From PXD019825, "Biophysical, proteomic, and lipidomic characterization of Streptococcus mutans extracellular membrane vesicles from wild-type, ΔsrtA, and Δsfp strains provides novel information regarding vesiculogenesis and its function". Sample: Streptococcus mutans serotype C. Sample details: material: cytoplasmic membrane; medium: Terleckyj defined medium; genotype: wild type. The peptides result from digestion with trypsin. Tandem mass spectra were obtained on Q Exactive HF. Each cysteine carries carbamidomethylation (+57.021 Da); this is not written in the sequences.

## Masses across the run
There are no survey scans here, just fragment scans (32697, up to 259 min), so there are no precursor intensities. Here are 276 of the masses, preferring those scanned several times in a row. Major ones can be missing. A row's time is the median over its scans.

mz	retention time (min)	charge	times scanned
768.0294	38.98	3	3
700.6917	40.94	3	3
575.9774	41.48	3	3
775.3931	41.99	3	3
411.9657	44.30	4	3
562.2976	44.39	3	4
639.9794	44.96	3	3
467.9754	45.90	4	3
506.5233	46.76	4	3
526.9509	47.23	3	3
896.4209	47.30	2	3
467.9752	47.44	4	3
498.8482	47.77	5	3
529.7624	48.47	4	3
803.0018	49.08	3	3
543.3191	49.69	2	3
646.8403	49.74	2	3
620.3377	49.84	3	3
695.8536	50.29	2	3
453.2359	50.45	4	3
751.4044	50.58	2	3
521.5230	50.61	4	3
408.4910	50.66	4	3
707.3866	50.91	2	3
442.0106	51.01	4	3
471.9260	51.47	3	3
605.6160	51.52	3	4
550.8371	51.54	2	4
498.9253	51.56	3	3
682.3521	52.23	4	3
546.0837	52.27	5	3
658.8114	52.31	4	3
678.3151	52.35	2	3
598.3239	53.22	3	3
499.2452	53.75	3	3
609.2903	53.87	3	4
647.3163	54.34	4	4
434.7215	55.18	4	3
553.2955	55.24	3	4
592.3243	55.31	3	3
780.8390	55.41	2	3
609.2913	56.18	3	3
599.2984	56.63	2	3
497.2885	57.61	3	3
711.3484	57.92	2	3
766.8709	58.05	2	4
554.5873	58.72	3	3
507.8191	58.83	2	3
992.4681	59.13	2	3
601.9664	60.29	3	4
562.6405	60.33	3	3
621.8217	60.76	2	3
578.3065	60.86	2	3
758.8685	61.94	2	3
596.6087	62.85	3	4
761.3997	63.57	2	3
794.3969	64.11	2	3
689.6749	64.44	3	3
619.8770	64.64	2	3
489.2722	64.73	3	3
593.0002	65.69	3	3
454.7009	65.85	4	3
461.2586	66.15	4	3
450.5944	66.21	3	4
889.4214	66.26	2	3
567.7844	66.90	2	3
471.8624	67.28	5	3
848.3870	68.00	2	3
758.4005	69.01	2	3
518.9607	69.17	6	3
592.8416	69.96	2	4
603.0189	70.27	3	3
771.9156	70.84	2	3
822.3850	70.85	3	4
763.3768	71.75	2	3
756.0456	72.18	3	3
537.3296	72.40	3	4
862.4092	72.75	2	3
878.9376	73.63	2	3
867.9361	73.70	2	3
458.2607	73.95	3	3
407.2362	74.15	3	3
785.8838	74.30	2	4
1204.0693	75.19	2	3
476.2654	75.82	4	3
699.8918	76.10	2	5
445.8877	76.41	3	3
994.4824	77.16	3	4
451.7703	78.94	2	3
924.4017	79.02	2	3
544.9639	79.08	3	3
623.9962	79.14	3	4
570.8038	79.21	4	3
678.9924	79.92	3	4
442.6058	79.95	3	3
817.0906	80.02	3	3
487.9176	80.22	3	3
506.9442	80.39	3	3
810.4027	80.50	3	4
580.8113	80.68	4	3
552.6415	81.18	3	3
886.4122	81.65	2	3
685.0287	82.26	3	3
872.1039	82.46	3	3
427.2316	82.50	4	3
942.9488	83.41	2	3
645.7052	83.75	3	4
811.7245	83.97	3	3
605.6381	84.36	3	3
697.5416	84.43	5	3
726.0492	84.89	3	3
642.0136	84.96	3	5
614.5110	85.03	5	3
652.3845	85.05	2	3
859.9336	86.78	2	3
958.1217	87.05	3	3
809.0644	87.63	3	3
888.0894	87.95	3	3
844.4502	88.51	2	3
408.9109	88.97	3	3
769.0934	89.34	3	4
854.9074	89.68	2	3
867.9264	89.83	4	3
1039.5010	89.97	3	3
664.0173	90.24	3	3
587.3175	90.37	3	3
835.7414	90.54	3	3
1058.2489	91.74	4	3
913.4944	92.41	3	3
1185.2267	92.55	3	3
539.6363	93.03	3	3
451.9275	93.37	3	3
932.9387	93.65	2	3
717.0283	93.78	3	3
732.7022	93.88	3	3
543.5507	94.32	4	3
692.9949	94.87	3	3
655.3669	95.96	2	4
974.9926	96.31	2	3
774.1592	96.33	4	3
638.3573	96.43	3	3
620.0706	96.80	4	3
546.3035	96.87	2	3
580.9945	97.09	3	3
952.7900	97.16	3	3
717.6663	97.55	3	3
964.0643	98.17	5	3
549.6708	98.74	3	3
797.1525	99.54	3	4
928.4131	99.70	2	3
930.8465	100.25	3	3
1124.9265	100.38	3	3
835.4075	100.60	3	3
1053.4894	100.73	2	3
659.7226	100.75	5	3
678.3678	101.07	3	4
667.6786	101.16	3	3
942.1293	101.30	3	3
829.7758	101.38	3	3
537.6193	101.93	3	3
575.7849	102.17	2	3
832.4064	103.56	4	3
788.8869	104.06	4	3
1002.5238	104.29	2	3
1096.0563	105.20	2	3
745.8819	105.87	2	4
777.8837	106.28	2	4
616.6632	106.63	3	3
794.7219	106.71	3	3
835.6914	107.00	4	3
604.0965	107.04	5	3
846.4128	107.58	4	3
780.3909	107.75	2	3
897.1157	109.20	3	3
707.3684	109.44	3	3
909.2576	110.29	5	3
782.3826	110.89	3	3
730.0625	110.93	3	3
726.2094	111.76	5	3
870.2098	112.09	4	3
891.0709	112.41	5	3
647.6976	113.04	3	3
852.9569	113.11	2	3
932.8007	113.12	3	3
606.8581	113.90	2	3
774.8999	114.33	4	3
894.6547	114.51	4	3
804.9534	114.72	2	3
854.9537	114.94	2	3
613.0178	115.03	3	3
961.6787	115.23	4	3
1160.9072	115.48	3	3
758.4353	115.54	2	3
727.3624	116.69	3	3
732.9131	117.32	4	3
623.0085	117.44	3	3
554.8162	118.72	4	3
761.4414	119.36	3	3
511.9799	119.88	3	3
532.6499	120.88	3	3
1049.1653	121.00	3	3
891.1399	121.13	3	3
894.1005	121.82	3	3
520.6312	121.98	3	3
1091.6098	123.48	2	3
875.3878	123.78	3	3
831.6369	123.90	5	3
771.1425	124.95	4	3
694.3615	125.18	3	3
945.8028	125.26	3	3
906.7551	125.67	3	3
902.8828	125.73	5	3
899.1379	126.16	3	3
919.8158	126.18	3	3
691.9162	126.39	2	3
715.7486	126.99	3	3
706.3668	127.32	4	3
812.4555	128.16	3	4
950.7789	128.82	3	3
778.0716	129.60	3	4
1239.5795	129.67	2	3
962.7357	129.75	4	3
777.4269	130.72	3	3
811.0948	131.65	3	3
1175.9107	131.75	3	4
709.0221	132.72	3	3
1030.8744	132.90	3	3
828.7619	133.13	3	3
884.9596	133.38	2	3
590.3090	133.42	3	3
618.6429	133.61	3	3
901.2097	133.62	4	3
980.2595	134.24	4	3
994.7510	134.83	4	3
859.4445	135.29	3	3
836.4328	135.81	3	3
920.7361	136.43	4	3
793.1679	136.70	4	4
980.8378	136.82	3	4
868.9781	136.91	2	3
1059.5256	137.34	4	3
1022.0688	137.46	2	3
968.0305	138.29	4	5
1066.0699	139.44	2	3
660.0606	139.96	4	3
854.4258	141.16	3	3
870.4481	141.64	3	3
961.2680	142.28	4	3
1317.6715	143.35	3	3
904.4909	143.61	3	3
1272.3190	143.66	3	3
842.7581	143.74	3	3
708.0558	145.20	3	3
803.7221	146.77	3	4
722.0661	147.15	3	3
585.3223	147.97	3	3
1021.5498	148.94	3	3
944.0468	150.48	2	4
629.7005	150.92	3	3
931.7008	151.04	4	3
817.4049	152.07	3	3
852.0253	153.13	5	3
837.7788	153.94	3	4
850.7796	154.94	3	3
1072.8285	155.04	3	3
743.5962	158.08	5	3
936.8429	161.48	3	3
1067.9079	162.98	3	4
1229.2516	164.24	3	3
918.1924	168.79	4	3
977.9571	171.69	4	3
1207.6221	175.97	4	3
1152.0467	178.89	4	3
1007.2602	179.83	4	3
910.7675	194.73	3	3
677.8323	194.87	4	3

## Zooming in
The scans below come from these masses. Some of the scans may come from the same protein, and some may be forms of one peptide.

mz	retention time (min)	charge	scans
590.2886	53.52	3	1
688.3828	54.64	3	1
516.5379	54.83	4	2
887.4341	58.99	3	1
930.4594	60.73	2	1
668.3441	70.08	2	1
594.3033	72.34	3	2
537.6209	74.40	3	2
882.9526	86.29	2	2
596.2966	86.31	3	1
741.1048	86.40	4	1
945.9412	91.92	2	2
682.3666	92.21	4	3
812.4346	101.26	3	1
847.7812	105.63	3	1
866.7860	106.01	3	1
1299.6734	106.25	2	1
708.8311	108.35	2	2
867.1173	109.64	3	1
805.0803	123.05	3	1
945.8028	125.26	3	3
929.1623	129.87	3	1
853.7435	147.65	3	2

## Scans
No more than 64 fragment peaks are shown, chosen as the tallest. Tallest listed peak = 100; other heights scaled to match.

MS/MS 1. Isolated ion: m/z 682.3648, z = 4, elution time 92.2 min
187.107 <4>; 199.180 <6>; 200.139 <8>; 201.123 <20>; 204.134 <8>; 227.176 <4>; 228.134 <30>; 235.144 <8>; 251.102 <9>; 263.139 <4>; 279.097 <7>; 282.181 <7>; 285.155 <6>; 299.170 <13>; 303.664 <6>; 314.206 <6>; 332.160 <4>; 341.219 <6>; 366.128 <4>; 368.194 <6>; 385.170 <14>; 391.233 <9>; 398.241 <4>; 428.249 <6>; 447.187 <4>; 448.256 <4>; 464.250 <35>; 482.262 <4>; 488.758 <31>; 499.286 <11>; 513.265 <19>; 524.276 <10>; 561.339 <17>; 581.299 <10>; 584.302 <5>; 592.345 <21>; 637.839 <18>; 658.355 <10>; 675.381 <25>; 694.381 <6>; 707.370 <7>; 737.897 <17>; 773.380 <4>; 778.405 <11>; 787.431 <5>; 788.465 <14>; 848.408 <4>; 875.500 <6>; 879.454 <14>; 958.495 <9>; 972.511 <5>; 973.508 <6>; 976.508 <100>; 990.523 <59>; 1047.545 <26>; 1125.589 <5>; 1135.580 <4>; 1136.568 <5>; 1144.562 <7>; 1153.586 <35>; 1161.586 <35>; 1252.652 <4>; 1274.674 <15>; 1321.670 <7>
Interpretation: KYVGLNLSDYVSIINAPTADKPYGK
Assignment confidence: 0.99
Alternative assignments: none in contention
Annotation: [(187.107, "y(2)-NH3"), (199.180, "int II-CO"), (200.139, "int LN-CO"), (201.123, "int LS"), (204.134, "y(2)"), (227.176, "int II"), (228.134, "int LN"), (235.144, "int YV-CO"), (251.102, "int DY-CO"), (263.139, "int YV"), (279.097, "int DY"), (285.155, "int GLN"), (299.170, "int INA"), (314.206, "int SII"), (341.219, "int LNL"), (366.128, "int SDY"), (385.170, "int PTAD"), (391.233, "b(3)"), (398.241, "int GLNL"), (428.249, "int LNLS"), (448.256, "b(4)"), (464.250, "y(4)"), (488.758, "y(9)++"), (513.265, "int PTADK"), (524.276, "y(10)++"), (561.339, "b(5)"), (581.299, "y(11)++"), (592.345, "y(5)"), (637.839, "y(12)++"), (658.355, "b(6)-NH3"), (675.381, "b(6)"), (694.381, "y(13)++"), (707.370, "y(6)"), (737.897, "y(14)++"), (778.405, "y(7)"), (787.431, "y(15)++"), (788.465, "b(7)"), (875.500, "b(8)"), (879.454, "y(8)"), (958.495, "y(9)-H2O"), (972.511, "b(9)-H2O"), (973.508, "b(9)-H2O iso1"), (976.508, "y(9)"), (990.523, "b(9)"), (1047.545, "y(10)"), (1125.589, "a(10)"), (1135.580, "b(10)-H2O"), (1136.568, "b(10)-NH3"), (1144.562, "y(11)-NH3"), (1153.586, "b(10)"), (1161.586, "y(11)"), (1252.652, "b(11)"), (1274.674, "y(12)"), (1321.670, "b(12)-H2O")]

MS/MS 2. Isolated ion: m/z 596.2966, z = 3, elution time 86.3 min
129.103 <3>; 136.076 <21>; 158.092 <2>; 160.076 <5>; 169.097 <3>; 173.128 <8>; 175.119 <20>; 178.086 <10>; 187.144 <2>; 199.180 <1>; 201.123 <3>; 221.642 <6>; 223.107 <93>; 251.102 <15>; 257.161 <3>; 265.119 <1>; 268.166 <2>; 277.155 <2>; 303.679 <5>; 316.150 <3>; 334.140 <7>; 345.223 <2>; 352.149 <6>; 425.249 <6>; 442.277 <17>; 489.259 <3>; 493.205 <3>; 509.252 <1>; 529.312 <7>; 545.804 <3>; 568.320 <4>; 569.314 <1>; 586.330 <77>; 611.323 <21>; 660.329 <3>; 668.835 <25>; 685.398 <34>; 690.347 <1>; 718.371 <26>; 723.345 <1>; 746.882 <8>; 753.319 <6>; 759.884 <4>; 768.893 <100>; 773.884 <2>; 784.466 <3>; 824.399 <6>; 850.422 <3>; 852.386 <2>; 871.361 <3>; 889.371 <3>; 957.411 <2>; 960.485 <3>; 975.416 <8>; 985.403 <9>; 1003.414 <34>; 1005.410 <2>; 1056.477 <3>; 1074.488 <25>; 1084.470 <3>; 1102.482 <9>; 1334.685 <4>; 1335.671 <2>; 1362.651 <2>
Interpretation: unassigned

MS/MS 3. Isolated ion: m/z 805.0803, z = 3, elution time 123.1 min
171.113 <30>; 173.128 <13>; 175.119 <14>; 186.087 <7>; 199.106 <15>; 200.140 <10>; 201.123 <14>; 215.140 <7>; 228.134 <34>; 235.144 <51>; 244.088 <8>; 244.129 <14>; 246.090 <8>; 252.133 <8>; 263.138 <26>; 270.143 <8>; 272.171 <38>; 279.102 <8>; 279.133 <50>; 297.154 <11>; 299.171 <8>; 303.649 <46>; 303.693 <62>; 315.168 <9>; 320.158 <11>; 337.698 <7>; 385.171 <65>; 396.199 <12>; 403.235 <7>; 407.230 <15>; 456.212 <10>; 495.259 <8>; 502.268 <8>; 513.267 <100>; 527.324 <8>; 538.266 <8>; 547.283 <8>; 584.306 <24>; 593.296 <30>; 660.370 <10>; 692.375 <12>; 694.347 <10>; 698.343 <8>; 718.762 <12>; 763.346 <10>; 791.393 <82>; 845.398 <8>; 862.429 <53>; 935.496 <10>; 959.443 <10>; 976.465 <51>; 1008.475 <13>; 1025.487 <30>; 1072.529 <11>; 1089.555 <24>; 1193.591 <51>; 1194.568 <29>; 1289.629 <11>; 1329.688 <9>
Interpretation: YVGLNLSDYVSIINAPTADKPY
Assignment confidence: 0.99
Alternative assignments: none in contention
Annotation: [(171.113, "int GL"), (173.128, "int LS-CO"), (186.087, "int NA"), (199.106, "int PT"), (200.140, "int LN-CO"), (201.123, "int LS"), (228.134, "int LN"), (235.144, "a(2)"), (244.129, "int DK"), (252.133, "int APT-H2O"), (263.138, "b(2)"), (270.143, "int APT"), (279.133, "y(2)"), (297.154, "y(5)++"), (299.171, "int INA"), (315.168, "int NLS"), (320.158, "b(3)"), (385.171, "int PTAD"), (396.199, "y(7)++"), (407.230, "y(3)"), (513.267, "int PTADK"), (547.283, "b(5)"), (593.296, "y(5)"), (660.370, "b(6)"), (694.347, "y(6)"), (791.393, "y(7)"), (845.398, "b(8)-NH3"), (862.429, "b(8)"), (959.443, "y(9)-NH3"), (976.465, "y(9)"), (1008.475, "b(9)-NH3"), (1025.487, "b(9)"), (1072.529, "y(10)-NH3"), (1089.555, "y(10)"), (1193.591, "b(11)-H2O"), (1194.568, "b(11)-NH3")]

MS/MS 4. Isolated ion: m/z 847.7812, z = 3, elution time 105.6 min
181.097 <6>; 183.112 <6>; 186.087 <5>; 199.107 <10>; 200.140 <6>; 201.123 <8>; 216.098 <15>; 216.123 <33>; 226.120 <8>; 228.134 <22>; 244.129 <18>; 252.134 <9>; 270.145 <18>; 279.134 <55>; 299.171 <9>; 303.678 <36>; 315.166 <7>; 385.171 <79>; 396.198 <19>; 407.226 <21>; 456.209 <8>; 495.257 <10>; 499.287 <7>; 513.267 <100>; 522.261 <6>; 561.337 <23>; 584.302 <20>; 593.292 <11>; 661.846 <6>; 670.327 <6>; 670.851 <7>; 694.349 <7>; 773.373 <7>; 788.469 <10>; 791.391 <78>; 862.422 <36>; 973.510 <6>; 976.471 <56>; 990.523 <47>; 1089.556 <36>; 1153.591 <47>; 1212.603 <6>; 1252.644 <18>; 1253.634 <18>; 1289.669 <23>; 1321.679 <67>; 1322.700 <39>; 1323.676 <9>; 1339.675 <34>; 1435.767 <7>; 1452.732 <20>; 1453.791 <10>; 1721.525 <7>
Against scan 3, the neutral mass is about 128.10 Da heavier. Shared peaks include scan 3's y(2), y(3), y(5), y(6), y(7), y(7)++, y(9) and y(10). Shifted by that mass: that scan's b(6) to 788.469 (b(7) here), b(8) to 990.523 (b(9) here), b(9) to 1153.591 (b(10) here).
Interpretation: KYVGLNLSDYVSIINAPTADKPY
Assignment confidence: 0.99
Alternative assignments: none in contention
Annotation: [(181.097, "int PT-H2O"), (183.112, "int LS-H2O"), (186.087, "int NA"), (199.107, "int PT"), (200.140, "int LN-CO"), (201.123, "int LS"), (228.134, "int LN"), (244.129, "int DK"), (252.134, "int APT-H2O"), (270.145, "int APT"), (279.134, "y(2)"), (299.171, "int INA"), (315.166, "int NLS"), (385.171, "int PTAD"), (396.198, "y(7)++"), (407.226, "y(3)"), (513.267, "int PTADK"), (522.261, "y(4)"), (561.337, "b(5)"), (593.292, "y(5)"), (661.846, "b(12)-NH3++"), (694.349, "y(6)"), (773.373, "y(7)-H2O"), (788.469, "b(7)"), (791.391, "y(7)"), (862.422, "y(8)"), (973.510, "b(9)-NH3"), (976.471, "y(9)"), (990.523, "b(9)"), (1089.556, "y(10)"), (1153.591, "b(10)"), (1252.644, "b(11)"), (1289.669, "y(12)"), (1321.679, "b(12)-H2O"), (1339.675, "b(12)"), (1435.767, "b(13)-NH3")]

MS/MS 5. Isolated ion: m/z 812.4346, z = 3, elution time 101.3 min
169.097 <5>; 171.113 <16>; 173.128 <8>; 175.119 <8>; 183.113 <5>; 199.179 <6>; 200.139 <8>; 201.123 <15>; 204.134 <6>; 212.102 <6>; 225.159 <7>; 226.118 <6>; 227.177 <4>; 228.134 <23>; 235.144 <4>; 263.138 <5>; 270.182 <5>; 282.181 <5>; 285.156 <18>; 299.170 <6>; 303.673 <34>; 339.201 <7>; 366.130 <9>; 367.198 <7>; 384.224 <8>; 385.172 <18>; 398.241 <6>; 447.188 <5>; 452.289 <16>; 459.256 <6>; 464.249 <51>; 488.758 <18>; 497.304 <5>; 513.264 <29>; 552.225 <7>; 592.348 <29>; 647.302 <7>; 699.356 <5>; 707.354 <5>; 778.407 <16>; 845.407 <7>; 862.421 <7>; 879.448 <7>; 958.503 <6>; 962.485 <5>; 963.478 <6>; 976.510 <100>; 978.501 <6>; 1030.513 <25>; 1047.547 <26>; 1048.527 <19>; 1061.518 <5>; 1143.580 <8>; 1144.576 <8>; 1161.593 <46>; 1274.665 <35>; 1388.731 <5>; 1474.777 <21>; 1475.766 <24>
Compared with scan 1, this peptide measures about 291.15 Da lighter. The peaks in common include that scan's y(4), y(5), y(7), y(8), y(9), y(9)++, y(10) and y(12). Moved by the same mass: scan 1's b(6) to 384.224 (b(4) here), b(7) to 497.304 (b(5) here), b(10) to 862.421 (b(8) here).
Interpretation: VGLNLSDYVSIINAPTADKPYGK
Assignment confidence: 0.99
Alternative assignments: none in contention
Annotation: [(169.097, "int AP"), (171.113, "int GL"), (173.128, "int LS-CO"), (183.113, "int LS-H2O"), (199.179, "int II-CO"), (200.139, "int LN-CO"), (201.123, "int LS"), (204.134, "y(2)"), (227.177, "int II"), (228.134, "int LN"), (235.144, "int YV-CO"), (263.138, "int YV"), (270.182, "b(3)"), (285.156, "int GLN"), (299.170, "int INA"), (366.130, "int SDY"), (367.198, "y(3)"), (384.224, "b(4)"), (385.172, "int PTAD"), (398.241, "int GLNL"), (464.249, "y(4)"), (488.758, "y(9)++"), (497.304, "b(5)"), (513.264, "int PTADK"), (592.348, "y(5)"), (699.356, "b(7)"), (778.407, "y(7)"), (845.407, "b(8)-NH3"), (862.421, "b(8)"), (879.448, "y(8)"), (958.503, "y(9)-H2O"), (976.510, "y(9)"), (1030.513, "b(10)-H2O"), (1047.547, "y(10)"), (1048.527, "b(10)"), (1143.580, "y(11)-H2O"), (1144.576, "b(11)-NH3"), (1161.593, "b(11)"), (1274.665, "y(12)"), (1388.731, "b(13)"), (1474.777, "y(14)")]

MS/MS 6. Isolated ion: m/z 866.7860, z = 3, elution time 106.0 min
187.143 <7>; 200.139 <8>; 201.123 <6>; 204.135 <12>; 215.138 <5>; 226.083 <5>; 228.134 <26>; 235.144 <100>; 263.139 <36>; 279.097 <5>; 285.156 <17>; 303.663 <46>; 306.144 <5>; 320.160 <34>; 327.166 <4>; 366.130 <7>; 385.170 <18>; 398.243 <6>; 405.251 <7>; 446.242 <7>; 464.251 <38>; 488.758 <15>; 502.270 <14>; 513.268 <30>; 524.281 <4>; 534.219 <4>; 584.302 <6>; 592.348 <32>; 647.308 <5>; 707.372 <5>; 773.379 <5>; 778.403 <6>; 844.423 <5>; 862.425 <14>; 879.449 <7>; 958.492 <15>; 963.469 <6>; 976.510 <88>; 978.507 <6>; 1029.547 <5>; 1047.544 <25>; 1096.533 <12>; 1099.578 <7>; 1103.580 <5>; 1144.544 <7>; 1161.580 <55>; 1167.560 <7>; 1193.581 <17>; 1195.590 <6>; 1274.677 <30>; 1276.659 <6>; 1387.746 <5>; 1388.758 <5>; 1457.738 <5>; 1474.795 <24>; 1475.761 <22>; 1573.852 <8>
Relative to scan 1, the neutral mass is about 128.09 Da lighter. Recurring here: scan 1's y(7), y(8), y(9), y(9)++, y(10), y(10)++, y(11) and y(12). Shifted by that mass: that scan's b(3) to 263.139 (b(2) here), b(4) to 320.160 (b(3) here), b(9) to 862.425 (b(8) here).
Interpretation: YVGLNLSDYVSIINAPTADKPYGK
Assignment confidence: 0.99
Alternative assignments: none in contention
Annotation: [(200.139, "int LN-CO"), (201.123, "int LS"), (204.135, "y(2)"), (228.134, "int LN"), (235.144, "a(2)"), (263.139, "b(2)"), (279.097, "int DY"), (285.156, "int GLN"), (320.160, "b(3)"), (366.130, "int SDY"), (385.170, "int PTAD"), (398.243, "int GLNL"), (446.242, "y(4)-H2O"), (464.251, "y(4)"), (488.758, "y(9)++"), (513.268, "int PTADK"), (524.281, "y(10)++"), (592.348, "y(5)"), (707.372, "y(6)"), (778.403, "y(7)"), (844.423, "b(8)-H2O"), (862.425, "b(8)"), (879.449, "y(8)"), (958.492, "y(9)-H2O"), (976.510, "y(9)"), (1029.547, "y(10)-H2O"), (1047.544, "y(10)"), (1144.544, "y(11)-NH3"), (1161.580, "y(11)"), (1193.581, "b(11)-H2O"), (1274.677, "y(12)"), (1387.746, "y(13)"), (1388.758, "y(13) iso1"), (1457.738, "y(14)-NH3"), (1474.795, "y(14)"), (1573.852, "y(15)")]

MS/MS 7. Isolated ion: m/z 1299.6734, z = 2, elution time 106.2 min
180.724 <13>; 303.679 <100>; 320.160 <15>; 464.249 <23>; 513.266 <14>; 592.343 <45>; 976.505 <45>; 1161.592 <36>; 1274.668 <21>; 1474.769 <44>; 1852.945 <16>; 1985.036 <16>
Same neutral mass as scan 6, at another charge and at about the same time. Shared peaks include that scan's b(3), y(4), y(5), y(9), y(11) and y(12).
Interpretation: YVGLNLSDYVSIINAPTADKPYGK
Assignment confidence: 0.90
Alternative assignments: none in contention
Annotation: [(320.160, "b(3)"), (464.249, "y(4)"), (513.266, "int PTADK"), (592.343, "y(5)"), (976.505, "y(9)"), (1161.592, "y(11)"), (1274.668, "y(12)")]

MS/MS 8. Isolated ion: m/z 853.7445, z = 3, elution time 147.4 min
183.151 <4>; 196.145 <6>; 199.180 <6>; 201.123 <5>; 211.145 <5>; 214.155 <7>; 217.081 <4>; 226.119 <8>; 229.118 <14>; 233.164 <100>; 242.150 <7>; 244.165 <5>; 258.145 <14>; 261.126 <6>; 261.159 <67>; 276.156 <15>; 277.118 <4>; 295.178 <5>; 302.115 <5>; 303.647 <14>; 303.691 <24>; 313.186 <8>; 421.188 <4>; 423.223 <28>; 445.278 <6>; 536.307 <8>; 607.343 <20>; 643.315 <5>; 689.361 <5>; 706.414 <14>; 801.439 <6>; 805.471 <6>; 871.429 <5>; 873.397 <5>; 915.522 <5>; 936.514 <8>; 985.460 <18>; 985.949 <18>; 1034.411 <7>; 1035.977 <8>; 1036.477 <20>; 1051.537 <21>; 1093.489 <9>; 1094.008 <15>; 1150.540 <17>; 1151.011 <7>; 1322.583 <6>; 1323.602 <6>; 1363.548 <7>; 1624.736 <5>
Interpretation: FLLDTPQQDGGQWDMVVALFEK with a sodium ion in place of a proton (+21.982 Da) (unlocalised)
Assignment confidence: 0.90
Alternative assignments: none in contention
Annotation: [(201.123, "int LD-CO"), (217.081, "int DT"), (226.119, "int PQ"), (229.118, "int LD"), (233.164, "a(2)"), (258.145, "y(2)-H2O"), (261.159, "b(2)"), (276.156, "y(2)"), (277.118, "int FE"), (302.115, "int WD"), (423.223, "y(3)"), (536.307, "y(4)"), (607.343, "y(5)"), (706.414, "y(6)"), (805.471, "y(7)"), (936.514, "y(8)"), (985.460, "y(17)++"), (1035.977, "y(18)++"), (1036.477, "y(18)++ iso1"), (1051.537, "y(9)"), (1093.489, "y(19)++"), (1322.583, "b(12)")]

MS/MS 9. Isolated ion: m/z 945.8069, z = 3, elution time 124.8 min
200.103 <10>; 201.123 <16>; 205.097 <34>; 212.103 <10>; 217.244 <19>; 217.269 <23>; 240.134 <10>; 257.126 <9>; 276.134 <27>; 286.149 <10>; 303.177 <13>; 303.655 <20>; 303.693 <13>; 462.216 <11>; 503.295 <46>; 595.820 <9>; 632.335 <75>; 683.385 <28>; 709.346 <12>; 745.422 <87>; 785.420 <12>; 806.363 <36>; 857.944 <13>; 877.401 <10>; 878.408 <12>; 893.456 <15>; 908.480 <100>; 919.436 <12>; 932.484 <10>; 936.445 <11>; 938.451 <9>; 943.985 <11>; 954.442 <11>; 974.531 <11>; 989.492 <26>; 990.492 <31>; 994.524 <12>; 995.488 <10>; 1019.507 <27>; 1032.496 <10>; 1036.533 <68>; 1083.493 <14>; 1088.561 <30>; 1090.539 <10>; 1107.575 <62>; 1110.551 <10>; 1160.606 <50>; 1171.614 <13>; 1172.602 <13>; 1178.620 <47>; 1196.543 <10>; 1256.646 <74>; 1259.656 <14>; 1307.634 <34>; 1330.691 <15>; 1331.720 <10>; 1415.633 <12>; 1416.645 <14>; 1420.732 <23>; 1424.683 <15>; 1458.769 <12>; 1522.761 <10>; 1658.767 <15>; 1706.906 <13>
Interpretation: GFAWLDTGTHESLLEAAQYIETVQR
Assignment confidence: 0.99
Alternative assignments: none in contention
Annotation: [(200.103, "int AQ"), (201.123, "int SL"), (205.097, "b(2)"), (276.134, "b(3)"), (286.149, "y(2)-NH3"), (303.177, "y(2)"), (462.216, "b(4)"), (503.295, "y(4)"), (632.335, "y(5)"), (745.422, "y(6)"), (908.480, "y(7)"), (943.985, "y(16)++"), (994.524, "y(17)++"), (1019.507, "y(8)-NH3"), (1036.533, "y(8)"), (1090.539, "y(9)-NH3"), (1107.575, "y(9)"), (1160.606, "y(10)-H2O"), (1178.620, "y(10)"), (1307.634, "y(11)"), (1415.633, "b(13)"), (1416.645, "b(13) iso1"), (1420.732, "y(12)")]

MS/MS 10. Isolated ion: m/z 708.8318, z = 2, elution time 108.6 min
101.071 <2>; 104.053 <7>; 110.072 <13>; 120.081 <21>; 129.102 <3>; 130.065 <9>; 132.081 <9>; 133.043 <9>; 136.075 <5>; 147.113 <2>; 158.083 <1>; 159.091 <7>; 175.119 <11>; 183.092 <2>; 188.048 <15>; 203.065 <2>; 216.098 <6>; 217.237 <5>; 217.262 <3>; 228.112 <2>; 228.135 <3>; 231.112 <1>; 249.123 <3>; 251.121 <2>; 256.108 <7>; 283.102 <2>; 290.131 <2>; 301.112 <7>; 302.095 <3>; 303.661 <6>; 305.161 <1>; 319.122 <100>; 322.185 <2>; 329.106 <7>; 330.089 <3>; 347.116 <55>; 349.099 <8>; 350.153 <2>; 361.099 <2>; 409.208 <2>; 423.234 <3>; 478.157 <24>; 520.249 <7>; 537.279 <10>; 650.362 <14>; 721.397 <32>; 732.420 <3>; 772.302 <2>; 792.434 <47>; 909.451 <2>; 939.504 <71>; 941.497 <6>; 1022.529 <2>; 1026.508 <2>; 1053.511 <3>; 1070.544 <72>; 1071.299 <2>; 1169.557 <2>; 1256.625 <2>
Interpretation: CWMFAALNTFR
Assignment confidence: 0.99
Alternative assignments: none in contention
Annotation: [(104.053, "M immonium"), (120.081, "F immonium"), (133.043, "a(1)"), (159.091, "W immonium"), (175.119, "y(1)"), (216.098, "int NT"), (228.135, "int LN"), (231.112, "int TF-H2O"), (249.123, "int TF"), (305.161, "y(2)-NH3"), (319.122, "a(2)"), (322.185, "y(2)"), (329.106, "b(2)-H2O"), (347.116, "b(2)"), (350.153, "int MFA"), (423.234, "y(3)"), (478.157, "b(3)"), (520.249, "y(4)-NH3"), (537.279, "y(4)"), (650.362, "y(5)"), (721.397, "y(6)"), (792.434, "y(7)"), (939.504, "y(8)"), (1053.511, "y(9)-NH3"), (1070.544, "y(9)"), (1256.625, "y(10)")]

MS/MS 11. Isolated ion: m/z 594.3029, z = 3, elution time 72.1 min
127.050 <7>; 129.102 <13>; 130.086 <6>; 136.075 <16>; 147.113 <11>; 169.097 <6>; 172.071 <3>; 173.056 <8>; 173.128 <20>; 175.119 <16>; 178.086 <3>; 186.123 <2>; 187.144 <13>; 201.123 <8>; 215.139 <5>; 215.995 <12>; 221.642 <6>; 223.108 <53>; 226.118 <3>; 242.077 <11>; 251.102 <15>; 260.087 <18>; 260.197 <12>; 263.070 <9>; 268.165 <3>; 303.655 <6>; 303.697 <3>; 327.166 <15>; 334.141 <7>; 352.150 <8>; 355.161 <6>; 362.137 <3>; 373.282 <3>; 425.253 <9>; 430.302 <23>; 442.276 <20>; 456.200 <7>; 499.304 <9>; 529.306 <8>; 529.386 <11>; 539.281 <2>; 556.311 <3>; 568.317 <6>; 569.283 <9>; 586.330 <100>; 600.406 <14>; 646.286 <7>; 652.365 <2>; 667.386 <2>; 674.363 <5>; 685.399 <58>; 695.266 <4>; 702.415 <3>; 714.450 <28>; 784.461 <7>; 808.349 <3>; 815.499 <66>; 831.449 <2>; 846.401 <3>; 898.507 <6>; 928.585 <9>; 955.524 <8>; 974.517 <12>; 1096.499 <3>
Interpretation: SYTVDM[Oxidation]LGNVVGSPAVR
Assignment confidence: 0.99
Alternative assignments: none in contention
Annotation: [(136.075, "Y immonium"), (169.097, "int PA"), (172.071, "int GN"), (173.128, "int TV-CO"), (175.119, "y(1)"), (201.123, "int TV"), (221.642, "y(4)++"), (223.108, "a(2)"), (251.102, "b(2)"), (263.070, "int DM[Oxidation]"), (268.165, "int PAV"), (334.141, "b(3)-H2O"), (352.150, "b(3)"), (362.137, "int VDM[Oxidation]"), (425.253, "y(4)-NH3"), (442.276, "y(4)"), (529.306, "y(5)"), (568.317, "y(6)-H2O"), (586.330, "y(6)"), (667.386, "y(7)-H2O"), (685.399, "y(7)"), (695.266, "b(6)-H2O"), (784.461, "y(8)"), (808.349, "b(7)-H2O"), (898.507, "y(9)"), (955.524, "y(10)"), (1096.499, "b(10)")]

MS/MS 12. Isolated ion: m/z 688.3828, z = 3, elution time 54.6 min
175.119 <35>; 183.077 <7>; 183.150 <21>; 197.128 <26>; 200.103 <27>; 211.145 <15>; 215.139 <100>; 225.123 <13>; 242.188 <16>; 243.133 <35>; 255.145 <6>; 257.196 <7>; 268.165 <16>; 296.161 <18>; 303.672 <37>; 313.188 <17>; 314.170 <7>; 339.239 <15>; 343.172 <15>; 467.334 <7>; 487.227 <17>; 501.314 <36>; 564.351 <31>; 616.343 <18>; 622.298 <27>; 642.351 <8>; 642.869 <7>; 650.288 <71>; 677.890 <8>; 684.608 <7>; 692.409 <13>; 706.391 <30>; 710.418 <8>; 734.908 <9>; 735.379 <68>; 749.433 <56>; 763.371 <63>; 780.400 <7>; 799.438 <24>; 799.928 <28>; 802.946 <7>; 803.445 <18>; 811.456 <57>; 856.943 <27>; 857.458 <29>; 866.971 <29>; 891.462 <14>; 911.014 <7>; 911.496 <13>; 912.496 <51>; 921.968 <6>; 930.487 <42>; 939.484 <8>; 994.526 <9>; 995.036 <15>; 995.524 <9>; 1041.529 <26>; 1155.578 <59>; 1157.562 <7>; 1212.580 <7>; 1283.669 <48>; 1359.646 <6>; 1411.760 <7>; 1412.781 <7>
Interpretation: ELAQPLKKNEYGQYLLR
Assignment confidence: 0.99
Alternative assignments: none in contention
Annotation: [(175.119, "y(1)"), (183.150, "int PL-CO"), (200.103, "int AQ"), (211.145, "int PL"), (215.139, "a(2)"), (225.123, "b(2)-H2O"), (242.188, "int LK"), (243.133, "b(2)"), (257.196, "int KK"), (296.161, "b(3)-H2O"), (313.188, "int LAQ"), (314.170, "b(3)"), (339.239, "int PLK"), (467.334, "int PLKK"), (564.351, "y(4)"), (642.351, "y(10)++"), (692.409, "y(5)"), (706.391, "y(11)++"), (710.418, "int PLKKNE"), (749.433, "y(6)"), (802.946, "y(13)-NH3++"), (811.456, "y(13)++"), (866.971, "y(14)-NH3++"), (911.014, "y(15)++"), (912.496, "y(7)"), (1041.529, "y(8)"), (1155.578, "y(9)"), (1283.669, "y(10)"), (1411.760, "y(11)")]

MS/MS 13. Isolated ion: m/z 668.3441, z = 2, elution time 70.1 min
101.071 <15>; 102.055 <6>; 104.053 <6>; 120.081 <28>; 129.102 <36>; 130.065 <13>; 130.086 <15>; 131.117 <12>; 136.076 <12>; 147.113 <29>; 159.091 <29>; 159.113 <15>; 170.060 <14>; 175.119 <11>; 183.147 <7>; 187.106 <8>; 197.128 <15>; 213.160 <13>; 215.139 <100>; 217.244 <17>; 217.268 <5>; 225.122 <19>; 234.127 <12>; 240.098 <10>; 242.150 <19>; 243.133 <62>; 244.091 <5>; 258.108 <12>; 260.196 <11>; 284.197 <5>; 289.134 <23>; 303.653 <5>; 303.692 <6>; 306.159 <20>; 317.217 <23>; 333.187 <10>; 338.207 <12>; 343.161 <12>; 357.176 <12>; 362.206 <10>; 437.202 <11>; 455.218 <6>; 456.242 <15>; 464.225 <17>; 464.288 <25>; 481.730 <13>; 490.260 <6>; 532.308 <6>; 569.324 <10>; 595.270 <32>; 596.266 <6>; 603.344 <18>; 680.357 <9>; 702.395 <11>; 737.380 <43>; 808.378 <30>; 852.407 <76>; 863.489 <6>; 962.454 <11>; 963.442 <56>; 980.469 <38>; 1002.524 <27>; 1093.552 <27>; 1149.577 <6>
Interpretation: ELLQDGSEFGIK
Assignment confidence: 0.99
Alternative assignments: none in contention
Annotation: [(101.071, "Q immonium"), (102.055, "a(1)"), (120.081, "F immonium"), (129.102, "y(1)-H2O"), (130.086, "y(1)-NH3"), (147.113, "y(1)"), (215.139, "a(2)"), (225.122, "b(2)-H2O"), (242.150, "int LQ"), (243.133, "b(2)"), (244.091, "int QD"), (260.196, "y(2)"), (317.217, "y(3)"), (338.207, "b(3)-H2O"), (357.176, "int LQD"), (464.288, "y(4)"), (481.730, "y(9)-H2O++"), (680.357, "y(6)"), (737.380, "y(7)"), (852.407, "y(8)"), (962.454, "y(9)-H2O"), (963.442, "y(9)-NH3"), (980.469, "y(9)"), (1093.552, "y(10)")]

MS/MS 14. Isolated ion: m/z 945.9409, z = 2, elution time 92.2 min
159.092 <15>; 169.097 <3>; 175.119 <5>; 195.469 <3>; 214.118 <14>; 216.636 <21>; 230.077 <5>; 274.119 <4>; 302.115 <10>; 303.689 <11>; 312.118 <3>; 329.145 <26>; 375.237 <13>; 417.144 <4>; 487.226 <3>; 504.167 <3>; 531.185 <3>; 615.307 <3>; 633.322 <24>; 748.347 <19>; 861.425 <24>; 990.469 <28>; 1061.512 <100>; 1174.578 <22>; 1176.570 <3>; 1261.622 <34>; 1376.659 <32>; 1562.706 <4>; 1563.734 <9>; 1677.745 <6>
Interpretation: no confident match

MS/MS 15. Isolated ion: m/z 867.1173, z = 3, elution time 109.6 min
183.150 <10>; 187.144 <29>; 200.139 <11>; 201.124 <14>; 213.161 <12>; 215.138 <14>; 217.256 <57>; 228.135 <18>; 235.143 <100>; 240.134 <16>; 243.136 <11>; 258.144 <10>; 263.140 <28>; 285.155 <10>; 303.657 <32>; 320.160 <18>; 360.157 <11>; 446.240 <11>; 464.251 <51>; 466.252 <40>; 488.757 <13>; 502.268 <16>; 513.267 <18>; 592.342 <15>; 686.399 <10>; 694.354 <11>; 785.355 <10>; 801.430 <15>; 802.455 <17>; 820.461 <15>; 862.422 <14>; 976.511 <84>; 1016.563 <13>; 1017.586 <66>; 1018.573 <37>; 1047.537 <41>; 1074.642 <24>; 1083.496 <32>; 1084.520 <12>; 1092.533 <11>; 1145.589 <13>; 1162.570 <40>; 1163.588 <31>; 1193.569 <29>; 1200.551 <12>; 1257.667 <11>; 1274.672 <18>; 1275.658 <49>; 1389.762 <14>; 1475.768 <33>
Compared with scan 6, this peptide measures about 0.99 Da heavier. The peaks in common include scan 6's b(2), b(3), b(8), y(4), y(5), y(9), y(9)++ and y(10). Moved by the same mass: scan 6's y(11) to 1162.570, y(12) to 1275.658, y(14) to 1475.768.
Interpretation: YVGLNLSDYVSIIN[Deamidated]APTADKPYGK
Assignment confidence: 0.90
Alternative assignments: none in contention
Annotation: [(200.139, "int LN-CO"), (201.124, "int LS"), (228.135, "int LN"), (235.143, "a(2)"), (263.140, "b(2)"), (285.155, "int GLN"), (320.160, "b(3)"), (446.240, "y(4)-H2O"), (464.251, "y(4)"), (488.757, "y(9)++"), (513.267, "int PTADK"), (592.342, "y(5)"), (862.422, "b(8)"), (976.511, "y(9)"), (1047.537, "y(10)"), (1162.570, "y(11)"), (1193.569, "b(11)-H2O"), (1275.658, "y(12)"), (1475.768, "y(14)")]

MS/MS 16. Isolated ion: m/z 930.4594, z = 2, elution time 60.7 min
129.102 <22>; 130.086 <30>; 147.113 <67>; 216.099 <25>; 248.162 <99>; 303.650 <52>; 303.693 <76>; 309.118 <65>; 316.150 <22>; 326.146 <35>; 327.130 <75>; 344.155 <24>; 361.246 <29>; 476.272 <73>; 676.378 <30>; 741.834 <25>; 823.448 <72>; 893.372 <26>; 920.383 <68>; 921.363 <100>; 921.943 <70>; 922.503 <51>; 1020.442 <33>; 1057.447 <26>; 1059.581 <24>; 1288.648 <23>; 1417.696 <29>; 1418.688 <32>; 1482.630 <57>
Interpretation: QSQVENDHVFSIDLTK
Assignment confidence: 0.99
Alternative assignments: none in contention
Annotation: [(129.102, "y(1)-H2O"), (130.086, "y(1)-NH3"), (147.113, "y(1)"), (216.099, "b(2)"), (248.162, "y(2)"), (316.150, "int SID"), (326.146, "b(3)-H2O"), (327.130, "b(3)-NH3"), (344.155, "b(3)"), (361.246, "y(3)"), (476.272, "y(4)"), (676.378, "y(6)"), (741.834, "b(13)-NH3++"), (823.448, "y(7)"), (920.383, "b(8)-H2O"), (921.363, "b(8)-NH3"), (921.943, "prec-NH3++"), (1020.442, "b(9)-NH3"), (1059.581, "y(9)"), (1288.648, "y(11)"), (1417.696, "y(12)"), (1418.688, "y(12) iso1"), (1482.630, "b(13)-NH3")]

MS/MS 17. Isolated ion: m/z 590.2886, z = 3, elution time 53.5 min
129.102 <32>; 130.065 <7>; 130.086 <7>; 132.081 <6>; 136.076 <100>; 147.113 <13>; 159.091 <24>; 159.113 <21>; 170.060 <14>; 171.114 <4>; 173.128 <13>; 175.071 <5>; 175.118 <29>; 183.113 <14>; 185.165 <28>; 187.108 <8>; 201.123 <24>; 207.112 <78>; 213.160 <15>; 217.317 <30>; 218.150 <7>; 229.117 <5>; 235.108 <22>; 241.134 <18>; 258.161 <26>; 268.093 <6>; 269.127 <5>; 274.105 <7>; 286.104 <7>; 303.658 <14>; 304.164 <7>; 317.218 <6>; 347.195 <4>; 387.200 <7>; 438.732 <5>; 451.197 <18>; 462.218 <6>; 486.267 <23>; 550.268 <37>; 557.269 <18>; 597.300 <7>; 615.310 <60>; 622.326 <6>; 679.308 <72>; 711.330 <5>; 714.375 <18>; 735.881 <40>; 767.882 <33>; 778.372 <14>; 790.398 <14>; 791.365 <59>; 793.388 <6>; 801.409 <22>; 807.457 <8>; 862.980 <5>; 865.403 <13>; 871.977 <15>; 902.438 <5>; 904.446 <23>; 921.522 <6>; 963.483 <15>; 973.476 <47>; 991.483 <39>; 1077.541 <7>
Interpretation: AYLDRGDLSVEVM[Oxidation]ER
Assignment confidence: 0.99
Alternative assignments: none in contention
Annotation: [(136.076, "Y immonium"), (159.113, "int SV-CO"), (173.128, "int LS-CO"), (175.118, "y(1)"), (183.113, "int LS-H2O"), (187.108, "int SV"), (201.123, "int LS"), (207.112, "a(2)"), (229.117, "int LD"), (235.108, "b(2)"), (304.164, "y(2)"), (387.200, "y(3)-CH4SO"), (451.197, "y(3)"), (486.267, "y(4)-CH4SO"), (550.268, "y(4)"), (615.310, "y(5)-CH4SO"), (679.308, "y(5)"), (711.330, "y(12)++"), (714.375, "y(6)-CH4SO"), (735.881, "y(13)-CH4SO++"), (767.882, "y(13)++"), (778.372, "y(6)"), (791.365, "b(7)"), (801.409, "y(7)-CH4SO"), (865.403, "y(7)"), (904.446, "b(8)"), (963.483, "a(9)"), (973.476, "b(9)-H2O"), (991.483, "b(9)")]

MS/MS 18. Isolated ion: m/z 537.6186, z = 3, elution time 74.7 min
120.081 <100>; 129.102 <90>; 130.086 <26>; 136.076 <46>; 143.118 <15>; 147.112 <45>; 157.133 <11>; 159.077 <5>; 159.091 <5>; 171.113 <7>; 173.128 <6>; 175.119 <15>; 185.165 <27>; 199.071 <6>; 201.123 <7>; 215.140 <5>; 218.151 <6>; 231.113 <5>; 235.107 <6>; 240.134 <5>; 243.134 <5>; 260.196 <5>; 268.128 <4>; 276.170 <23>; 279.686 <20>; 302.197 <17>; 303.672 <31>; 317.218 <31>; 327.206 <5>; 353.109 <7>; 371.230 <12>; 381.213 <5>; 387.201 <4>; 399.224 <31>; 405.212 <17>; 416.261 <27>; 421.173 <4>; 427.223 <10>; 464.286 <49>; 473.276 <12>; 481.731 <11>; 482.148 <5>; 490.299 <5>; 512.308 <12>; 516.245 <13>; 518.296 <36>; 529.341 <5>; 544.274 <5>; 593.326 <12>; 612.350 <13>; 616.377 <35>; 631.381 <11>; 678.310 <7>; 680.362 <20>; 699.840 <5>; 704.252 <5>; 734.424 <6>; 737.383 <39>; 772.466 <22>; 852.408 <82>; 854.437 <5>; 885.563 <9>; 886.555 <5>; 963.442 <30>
Against scan 13, the neutral mass is about 275.16 Da heavier. Shared peaks include scan 13's y(1), y(2), y(3), y(4), y(6), y(7) and y(8). Shifted by that mass: that scan's b(2) to 518.296 (b(4) here).
Interpretation: FKELLQDGSEFGIK
Assignment confidence: 0.99
Alternative assignments: none in contention
Annotation: [(120.081, "F immonium"), (129.102, "y(1)-H2O"), (130.086, "y(1)-NH3"), (143.118, "int GI-CO"), (147.112, "y(1)"), (171.113, "int GI"), (215.140, "int EL-CO"), (243.134, "int EL"), (260.196, "y(2)"), (276.170, "b(2)"), (317.218, "y(3)"), (371.230, "int KEL"), (387.201, "b(3)-H2O"), (405.212, "b(3)"), (421.173, "int GSEF"), (464.286, "y(4)"), (481.731, "y(9)-H2O++"), (490.299, "a(4)"), (518.296, "b(4)"), (593.326, "y(5)"), (631.381, "b(5)"), (680.362, "y(6)"), (737.383, "y(7)"), (852.408, "y(8)"), (963.442, "y(9)-NH3")]

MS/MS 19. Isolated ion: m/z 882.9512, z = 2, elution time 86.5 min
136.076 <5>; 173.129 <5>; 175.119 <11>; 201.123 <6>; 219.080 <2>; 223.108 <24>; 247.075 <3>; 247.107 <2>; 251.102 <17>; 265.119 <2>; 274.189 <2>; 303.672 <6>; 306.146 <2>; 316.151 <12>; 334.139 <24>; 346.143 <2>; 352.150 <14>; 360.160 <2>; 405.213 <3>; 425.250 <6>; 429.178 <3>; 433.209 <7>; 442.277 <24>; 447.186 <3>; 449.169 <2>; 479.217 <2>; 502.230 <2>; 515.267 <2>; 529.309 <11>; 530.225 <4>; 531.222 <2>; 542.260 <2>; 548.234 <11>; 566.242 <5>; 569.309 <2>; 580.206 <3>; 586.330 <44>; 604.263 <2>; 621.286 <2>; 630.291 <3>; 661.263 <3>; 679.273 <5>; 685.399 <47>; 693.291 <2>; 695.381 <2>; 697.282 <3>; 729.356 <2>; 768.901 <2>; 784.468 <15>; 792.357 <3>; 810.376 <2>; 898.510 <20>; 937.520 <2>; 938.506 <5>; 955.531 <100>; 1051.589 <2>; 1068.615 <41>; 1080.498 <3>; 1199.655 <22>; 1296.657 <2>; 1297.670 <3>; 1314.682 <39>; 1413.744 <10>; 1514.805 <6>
Against scan 11, this peptide measures about 16.00 Da lighter. The peaks in common include that scan's y(1), y(4), y(5), y(6), y(7), y(8), y(9) and y(10). Moved by the same mass: scan 11's b(10) to 1080.498.
Interpretation: SYTVDMLGNVVGSPAVR
Assignment confidence: 0.99
Alternative assignments: none in contention
Annotation: [(136.076, "Y immonium"), (173.129, "int TV-CO"), (175.119, "y(1)"), (201.123, "int TV"), (219.080, "int DM-CO"), (223.108, "a(2)"), (247.075, "int DM"), (247.107, "int YT-H2O"), (251.102, "b(2)"), (265.119, "int YT"), (274.189, "y(2)"), (316.151, "int TVD"), (334.139, "b(3)-H2O"), (346.143, "int VDM"), (352.150, "b(3)"), (360.160, "int DML"), (425.250, "y(4)-NH3"), (433.209, "b(4)-H2O"), (442.277, "y(4)"), (479.217, "int YTVD"), (529.309, "y(5)"), (548.234, "b(5)-H2O"), (566.242, "b(5)"), (569.309, "y(6)-NH3"), (586.330, "y(6)"), (679.273, "b(6)-H2O"), (685.399, "y(7)"), (697.282, "b(6)"), (784.468, "y(8)"), (792.357, "b(7)-H2O"), (810.376, "b(7)"), (898.510, "y(9)"), (937.520, "y(10)-H2O"), (938.506, "y(10)-NH3"), (955.531, "y(10)"), (1051.589, "y(11)-NH3"), (1068.615, "y(11)"), (1080.498, "b(10)"), (1199.655, "y(12)"), (1314.682, "y(13)"), (1413.744, "y(14)"), (1514.805, "y(15)")]

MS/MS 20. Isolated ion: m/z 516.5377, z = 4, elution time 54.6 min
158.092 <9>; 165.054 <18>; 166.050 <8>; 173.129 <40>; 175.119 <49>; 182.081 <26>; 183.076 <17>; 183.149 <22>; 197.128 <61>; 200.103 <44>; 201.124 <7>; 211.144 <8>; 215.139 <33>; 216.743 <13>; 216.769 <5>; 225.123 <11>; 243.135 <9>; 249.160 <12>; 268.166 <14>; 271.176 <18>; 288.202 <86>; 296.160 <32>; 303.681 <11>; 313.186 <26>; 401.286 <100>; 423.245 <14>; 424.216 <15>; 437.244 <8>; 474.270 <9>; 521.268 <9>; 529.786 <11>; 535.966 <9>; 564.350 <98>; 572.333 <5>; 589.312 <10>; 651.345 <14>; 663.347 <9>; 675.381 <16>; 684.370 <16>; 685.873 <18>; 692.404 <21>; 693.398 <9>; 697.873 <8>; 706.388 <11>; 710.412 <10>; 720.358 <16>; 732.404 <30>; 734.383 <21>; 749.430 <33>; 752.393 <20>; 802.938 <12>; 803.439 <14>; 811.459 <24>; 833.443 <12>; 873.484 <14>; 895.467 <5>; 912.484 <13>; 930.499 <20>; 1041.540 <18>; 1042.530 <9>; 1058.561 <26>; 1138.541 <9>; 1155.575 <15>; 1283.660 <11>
Same neutral mass as scan 12, at another charge and at about the same time. The peaks in common include that scan's y(5), y(6), y(7), y(8), y(9), y(10), y(11)++ and y(13)++.
Interpretation: ELAQPLKKNEYGQYLLR
Assignment confidence: 0.99
Alternative assignments: none in contention
Annotation: [(158.092, "y(1)-NH3"), (175.119, "y(1)"), (183.149, "int PL-CO"), (200.103, "int AQ"), (211.144, "int PL"), (215.139, "a(2)"), (225.123, "b(2)-H2O"), (243.135, "b(2)"), (271.176, "y(2)-NH3"), (288.202, "y(2)"), (296.160, "b(3)-H2O"), (313.186, "int LAQ"), (401.286, "y(3)"), (424.216, "b(4)-H2O"), (521.268, "y(8)++"), (564.350, "y(4)"), (675.381, "y(5)-NH3"), (692.404, "y(5)"), (697.873, "y(11)-NH3++"), (706.388, "y(11)++"), (732.404, "y(6)-NH3"), (749.430, "y(6)"), (802.938, "y(13)-NH3++"), (803.439, "y(13)-NH3++ iso1"), (811.459, "y(13)++"), (895.467, "y(7)-NH3"), (912.484, "y(7)"), (1041.540, "y(8)"), (1138.541, "y(9)-NH3"), (1155.575, "y(9)"), (1283.660, "y(10)")]

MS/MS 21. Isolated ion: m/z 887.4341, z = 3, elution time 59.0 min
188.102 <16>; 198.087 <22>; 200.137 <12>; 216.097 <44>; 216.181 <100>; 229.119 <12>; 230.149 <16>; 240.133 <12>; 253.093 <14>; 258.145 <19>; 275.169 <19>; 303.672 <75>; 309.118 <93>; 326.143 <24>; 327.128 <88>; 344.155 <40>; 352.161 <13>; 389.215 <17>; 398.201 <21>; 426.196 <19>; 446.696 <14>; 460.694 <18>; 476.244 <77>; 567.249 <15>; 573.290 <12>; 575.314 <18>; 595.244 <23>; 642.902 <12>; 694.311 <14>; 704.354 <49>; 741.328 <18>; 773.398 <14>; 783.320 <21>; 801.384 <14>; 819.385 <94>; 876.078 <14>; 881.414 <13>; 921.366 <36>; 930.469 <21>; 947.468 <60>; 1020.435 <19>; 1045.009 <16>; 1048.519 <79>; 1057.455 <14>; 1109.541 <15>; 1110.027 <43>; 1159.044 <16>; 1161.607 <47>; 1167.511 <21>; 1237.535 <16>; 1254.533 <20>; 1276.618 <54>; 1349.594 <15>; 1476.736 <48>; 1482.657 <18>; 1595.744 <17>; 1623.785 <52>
Relative to scan 16, the neutral mass is about 800.38 Da heavier. Shared peaks include that scan's b(2) and b(3). Moved by the same mass: scan 16's y(1) to 947.468 (y(8) here), y(2) to 1048.519 (y(9) here), y(3) to 1161.607 (y(10) here), y(6) to 1476.736 (y(13) here).
Interpretation: QSQVENDHVFSIDLTKDEVSNQK
Assignment confidence: 0.99
Alternative assignments: none in contention
Annotation: [(188.102, "a(2)"), (198.087, "b(2)-H2O"), (216.097, "b(2)"), (229.119, "int VE"), (230.149, "int TK"), (253.093, "int DH"), (258.145, "y(2)-NH3"), (275.169, "y(2)"), (326.143, "b(3)-H2O"), (327.128, "b(3)-NH3"), (344.155, "b(3)"), (352.161, "int DHV"), (389.215, "y(3)"), (426.196, "b(4)-NH3"), (460.694, "b(8)-H2O++"), (476.244, "y(4)"), (575.314, "y(5)"), (704.354, "y(6)"), (741.328, "b(13)-H2O++"), (783.320, "b(7)-H2O"), (801.384, "y(7)-H2O"), (819.385, "y(7)"), (881.414, "prec-H2O+++"), (921.366, "b(8)-NH3"), (930.469, "y(16)++"), (947.468, "y(8)"), (1020.435, "b(9)-NH3"), (1045.009, "y(18)++"), (1048.519, "y(9)"), (1109.541, "y(19)++"), (1161.607, "y(10)"), (1167.511, "b(10)-NH3"), (1254.533, "b(11)-NH3"), (1276.618, "y(11)"), (1476.736, "y(13)"), (1482.657, "b(13)-NH3"), (1595.744, "b(14)-NH3")]

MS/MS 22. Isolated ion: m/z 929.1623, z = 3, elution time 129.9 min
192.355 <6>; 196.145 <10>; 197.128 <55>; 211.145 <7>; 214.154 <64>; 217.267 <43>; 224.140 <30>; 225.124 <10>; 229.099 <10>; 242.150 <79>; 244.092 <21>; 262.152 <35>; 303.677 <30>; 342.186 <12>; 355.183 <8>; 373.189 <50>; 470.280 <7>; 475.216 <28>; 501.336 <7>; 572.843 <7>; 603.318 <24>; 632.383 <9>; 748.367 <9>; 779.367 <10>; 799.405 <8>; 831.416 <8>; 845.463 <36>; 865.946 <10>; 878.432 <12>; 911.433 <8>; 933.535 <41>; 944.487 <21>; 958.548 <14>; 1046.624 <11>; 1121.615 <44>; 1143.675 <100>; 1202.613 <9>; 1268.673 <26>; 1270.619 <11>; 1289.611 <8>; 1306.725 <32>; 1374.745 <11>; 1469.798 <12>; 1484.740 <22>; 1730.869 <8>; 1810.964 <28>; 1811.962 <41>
Interpretation: QLMPVYDKPMIYYPLSTLMLAGIK
Assignment confidence: 0.90
Alternative assignments: none in contention
Annotation: [(197.128, "int PV"), (211.145, "int PL"), (214.154, "a(2)"), (224.140, "b(2)-H2O"), (225.124, "b(2)-NH3"), (229.099, "int MP"), (242.150, "b(2)"), (355.183, "b(3)-H2O"), (373.189, "b(3)"), (470.280, "int KPMI"), (475.216, "int PVYD"), (501.336, "y(5)"), (632.383, "y(6)"), (933.535, "y(9)"), (1046.624, "y(10)"), (1143.675, "y(11)"), (1306.725, "y(12)"), (1469.798, "y(13)"), (1810.964, "y(16)"), (1811.962, "y(16) iso1")]

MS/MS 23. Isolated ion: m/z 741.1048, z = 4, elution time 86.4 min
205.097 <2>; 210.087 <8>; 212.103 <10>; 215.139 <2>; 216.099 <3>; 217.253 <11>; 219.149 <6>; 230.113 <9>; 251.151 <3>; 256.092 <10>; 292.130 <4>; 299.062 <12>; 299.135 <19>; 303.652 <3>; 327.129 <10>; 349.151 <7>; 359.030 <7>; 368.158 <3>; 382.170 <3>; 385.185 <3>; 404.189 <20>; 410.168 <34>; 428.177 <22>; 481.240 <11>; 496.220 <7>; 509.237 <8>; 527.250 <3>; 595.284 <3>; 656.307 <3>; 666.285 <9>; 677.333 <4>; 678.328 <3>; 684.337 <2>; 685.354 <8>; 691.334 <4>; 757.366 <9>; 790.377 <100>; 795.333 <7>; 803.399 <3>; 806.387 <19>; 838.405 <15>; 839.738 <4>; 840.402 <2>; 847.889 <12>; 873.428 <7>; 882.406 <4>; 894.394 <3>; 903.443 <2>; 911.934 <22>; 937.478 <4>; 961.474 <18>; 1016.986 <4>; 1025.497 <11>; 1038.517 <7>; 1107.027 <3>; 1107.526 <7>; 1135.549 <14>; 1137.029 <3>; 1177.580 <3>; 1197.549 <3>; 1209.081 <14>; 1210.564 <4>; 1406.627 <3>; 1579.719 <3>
Interpretation: ESGATVFGYQVKDPERFGVVEFDNDR
Assignment confidence: 0.99
Alternative assignments: none in contention
Annotation: [(205.097, "int FG"), (212.103, "int GAT-H2O"), (216.099, "int SGA"), (230.113, "int GAT"), (256.092, "b(3)-H2O"), (292.130, "int YQ"), (327.129, "b(4)-H2O"), (349.151, "int GYQ"), (368.158, "int FGY"), (404.189, "y(3)"), (428.177, "b(5)-H2O"), (496.220, "int FGYQ"), (527.250, "y(13)+++"), (666.285, "y(5)"), (677.333, "y(11)++"), (757.366, "y(19)+++"), (790.377, "y(13)++"), (795.333, "y(6)"), (806.387, "y(20)+++"), (847.889, "y(14)++"), (894.394, "y(7)"), (911.934, "y(15)++"), (961.474, "y(16)++"), (1016.986, "y(17)-NH3++"), (1025.497, "y(17)++"), (1107.027, "y(18)++"), (1107.526, "y(18)++ iso1"), (1135.549, "y(19)++"), (1197.549, "y(10)"), (1209.081, "y(20)++"), (1579.719, "y(13)")]

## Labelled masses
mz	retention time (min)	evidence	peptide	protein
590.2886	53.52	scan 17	AYLDRGDLSVEVM[Oxidation]ER	rmlA
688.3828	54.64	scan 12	ELAQPLKKNEYGQYLLR	rmlA
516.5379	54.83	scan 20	ELAQPLKKNEYGQYLLR	rmlA
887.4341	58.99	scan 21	QSQVENDHVFSIDLTKDEVSNQK	pepC
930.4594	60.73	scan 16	QSQVENDHVFSIDLTK	pepC
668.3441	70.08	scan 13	ELLQDGSEFGIK	rmlA
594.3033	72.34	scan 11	SYTVDM[Oxidation]LGNVVGSPAVR	pepC
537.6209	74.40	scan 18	FKELLQDGSEFGIK	rmlA
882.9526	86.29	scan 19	SYTVDMLGNVVGSPAVR	pepC
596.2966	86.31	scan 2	unassigned	-
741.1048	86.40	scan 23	ESGATVFGYQVKDPERFGVVEFDNDR	rmlA
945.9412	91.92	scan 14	unassigned	-
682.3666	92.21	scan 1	KYVGLNLSDYVSIINAPTADKPYGK	pepC
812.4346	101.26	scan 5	VGLNLSDYVSIINAPTADKPYGK	pepC
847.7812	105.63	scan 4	KYVGLNLSDYVSIINAPTADKPY	pepC
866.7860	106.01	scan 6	YVGLNLSDYVSIINAPTADKPYGK	pepC
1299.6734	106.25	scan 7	YVGLNLSDYVSIINAPTADKPYGK	pepC
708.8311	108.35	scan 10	CWMFAALNTFR	pepC
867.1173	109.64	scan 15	YVGLNLSDYVSIIN[Deamidated]APTADKPYGK	pepC
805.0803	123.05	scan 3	YVGLNLSDYVSIINAPTADKPY	pepC
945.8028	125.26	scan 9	GFAWLDTGTHESLLEAAQYIETVQR	rmlA
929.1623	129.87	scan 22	QLMPVYDKPMIYYPLSTLMLAGIK	rmlA
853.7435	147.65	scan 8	FLLDTPQQDGGQWDMVVALFEK with a sodium ion in place of a proton (+21.982 Da) (unlocalised)	pepC

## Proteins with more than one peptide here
- Scans 1, 3, 4, 5, 6, 7, 8, 10, 11, 15, 16, 19 and 21: 10 peptides of Aminopeptidase (pepC, Q8DVL5). These scans cover residues 42-64, 69-79, 129-150 and 250-291 of its 444 residues.
- Scans 9, 12, 13, 17, 18, 20, 22 and 23: 7 peptides of Glucose-1-phosphate thymidylyltransferase (rmlA, P95778). These scans cover residues 24-47, 61-74, 127-152, 203-242 and 268-284 of its 289 residues.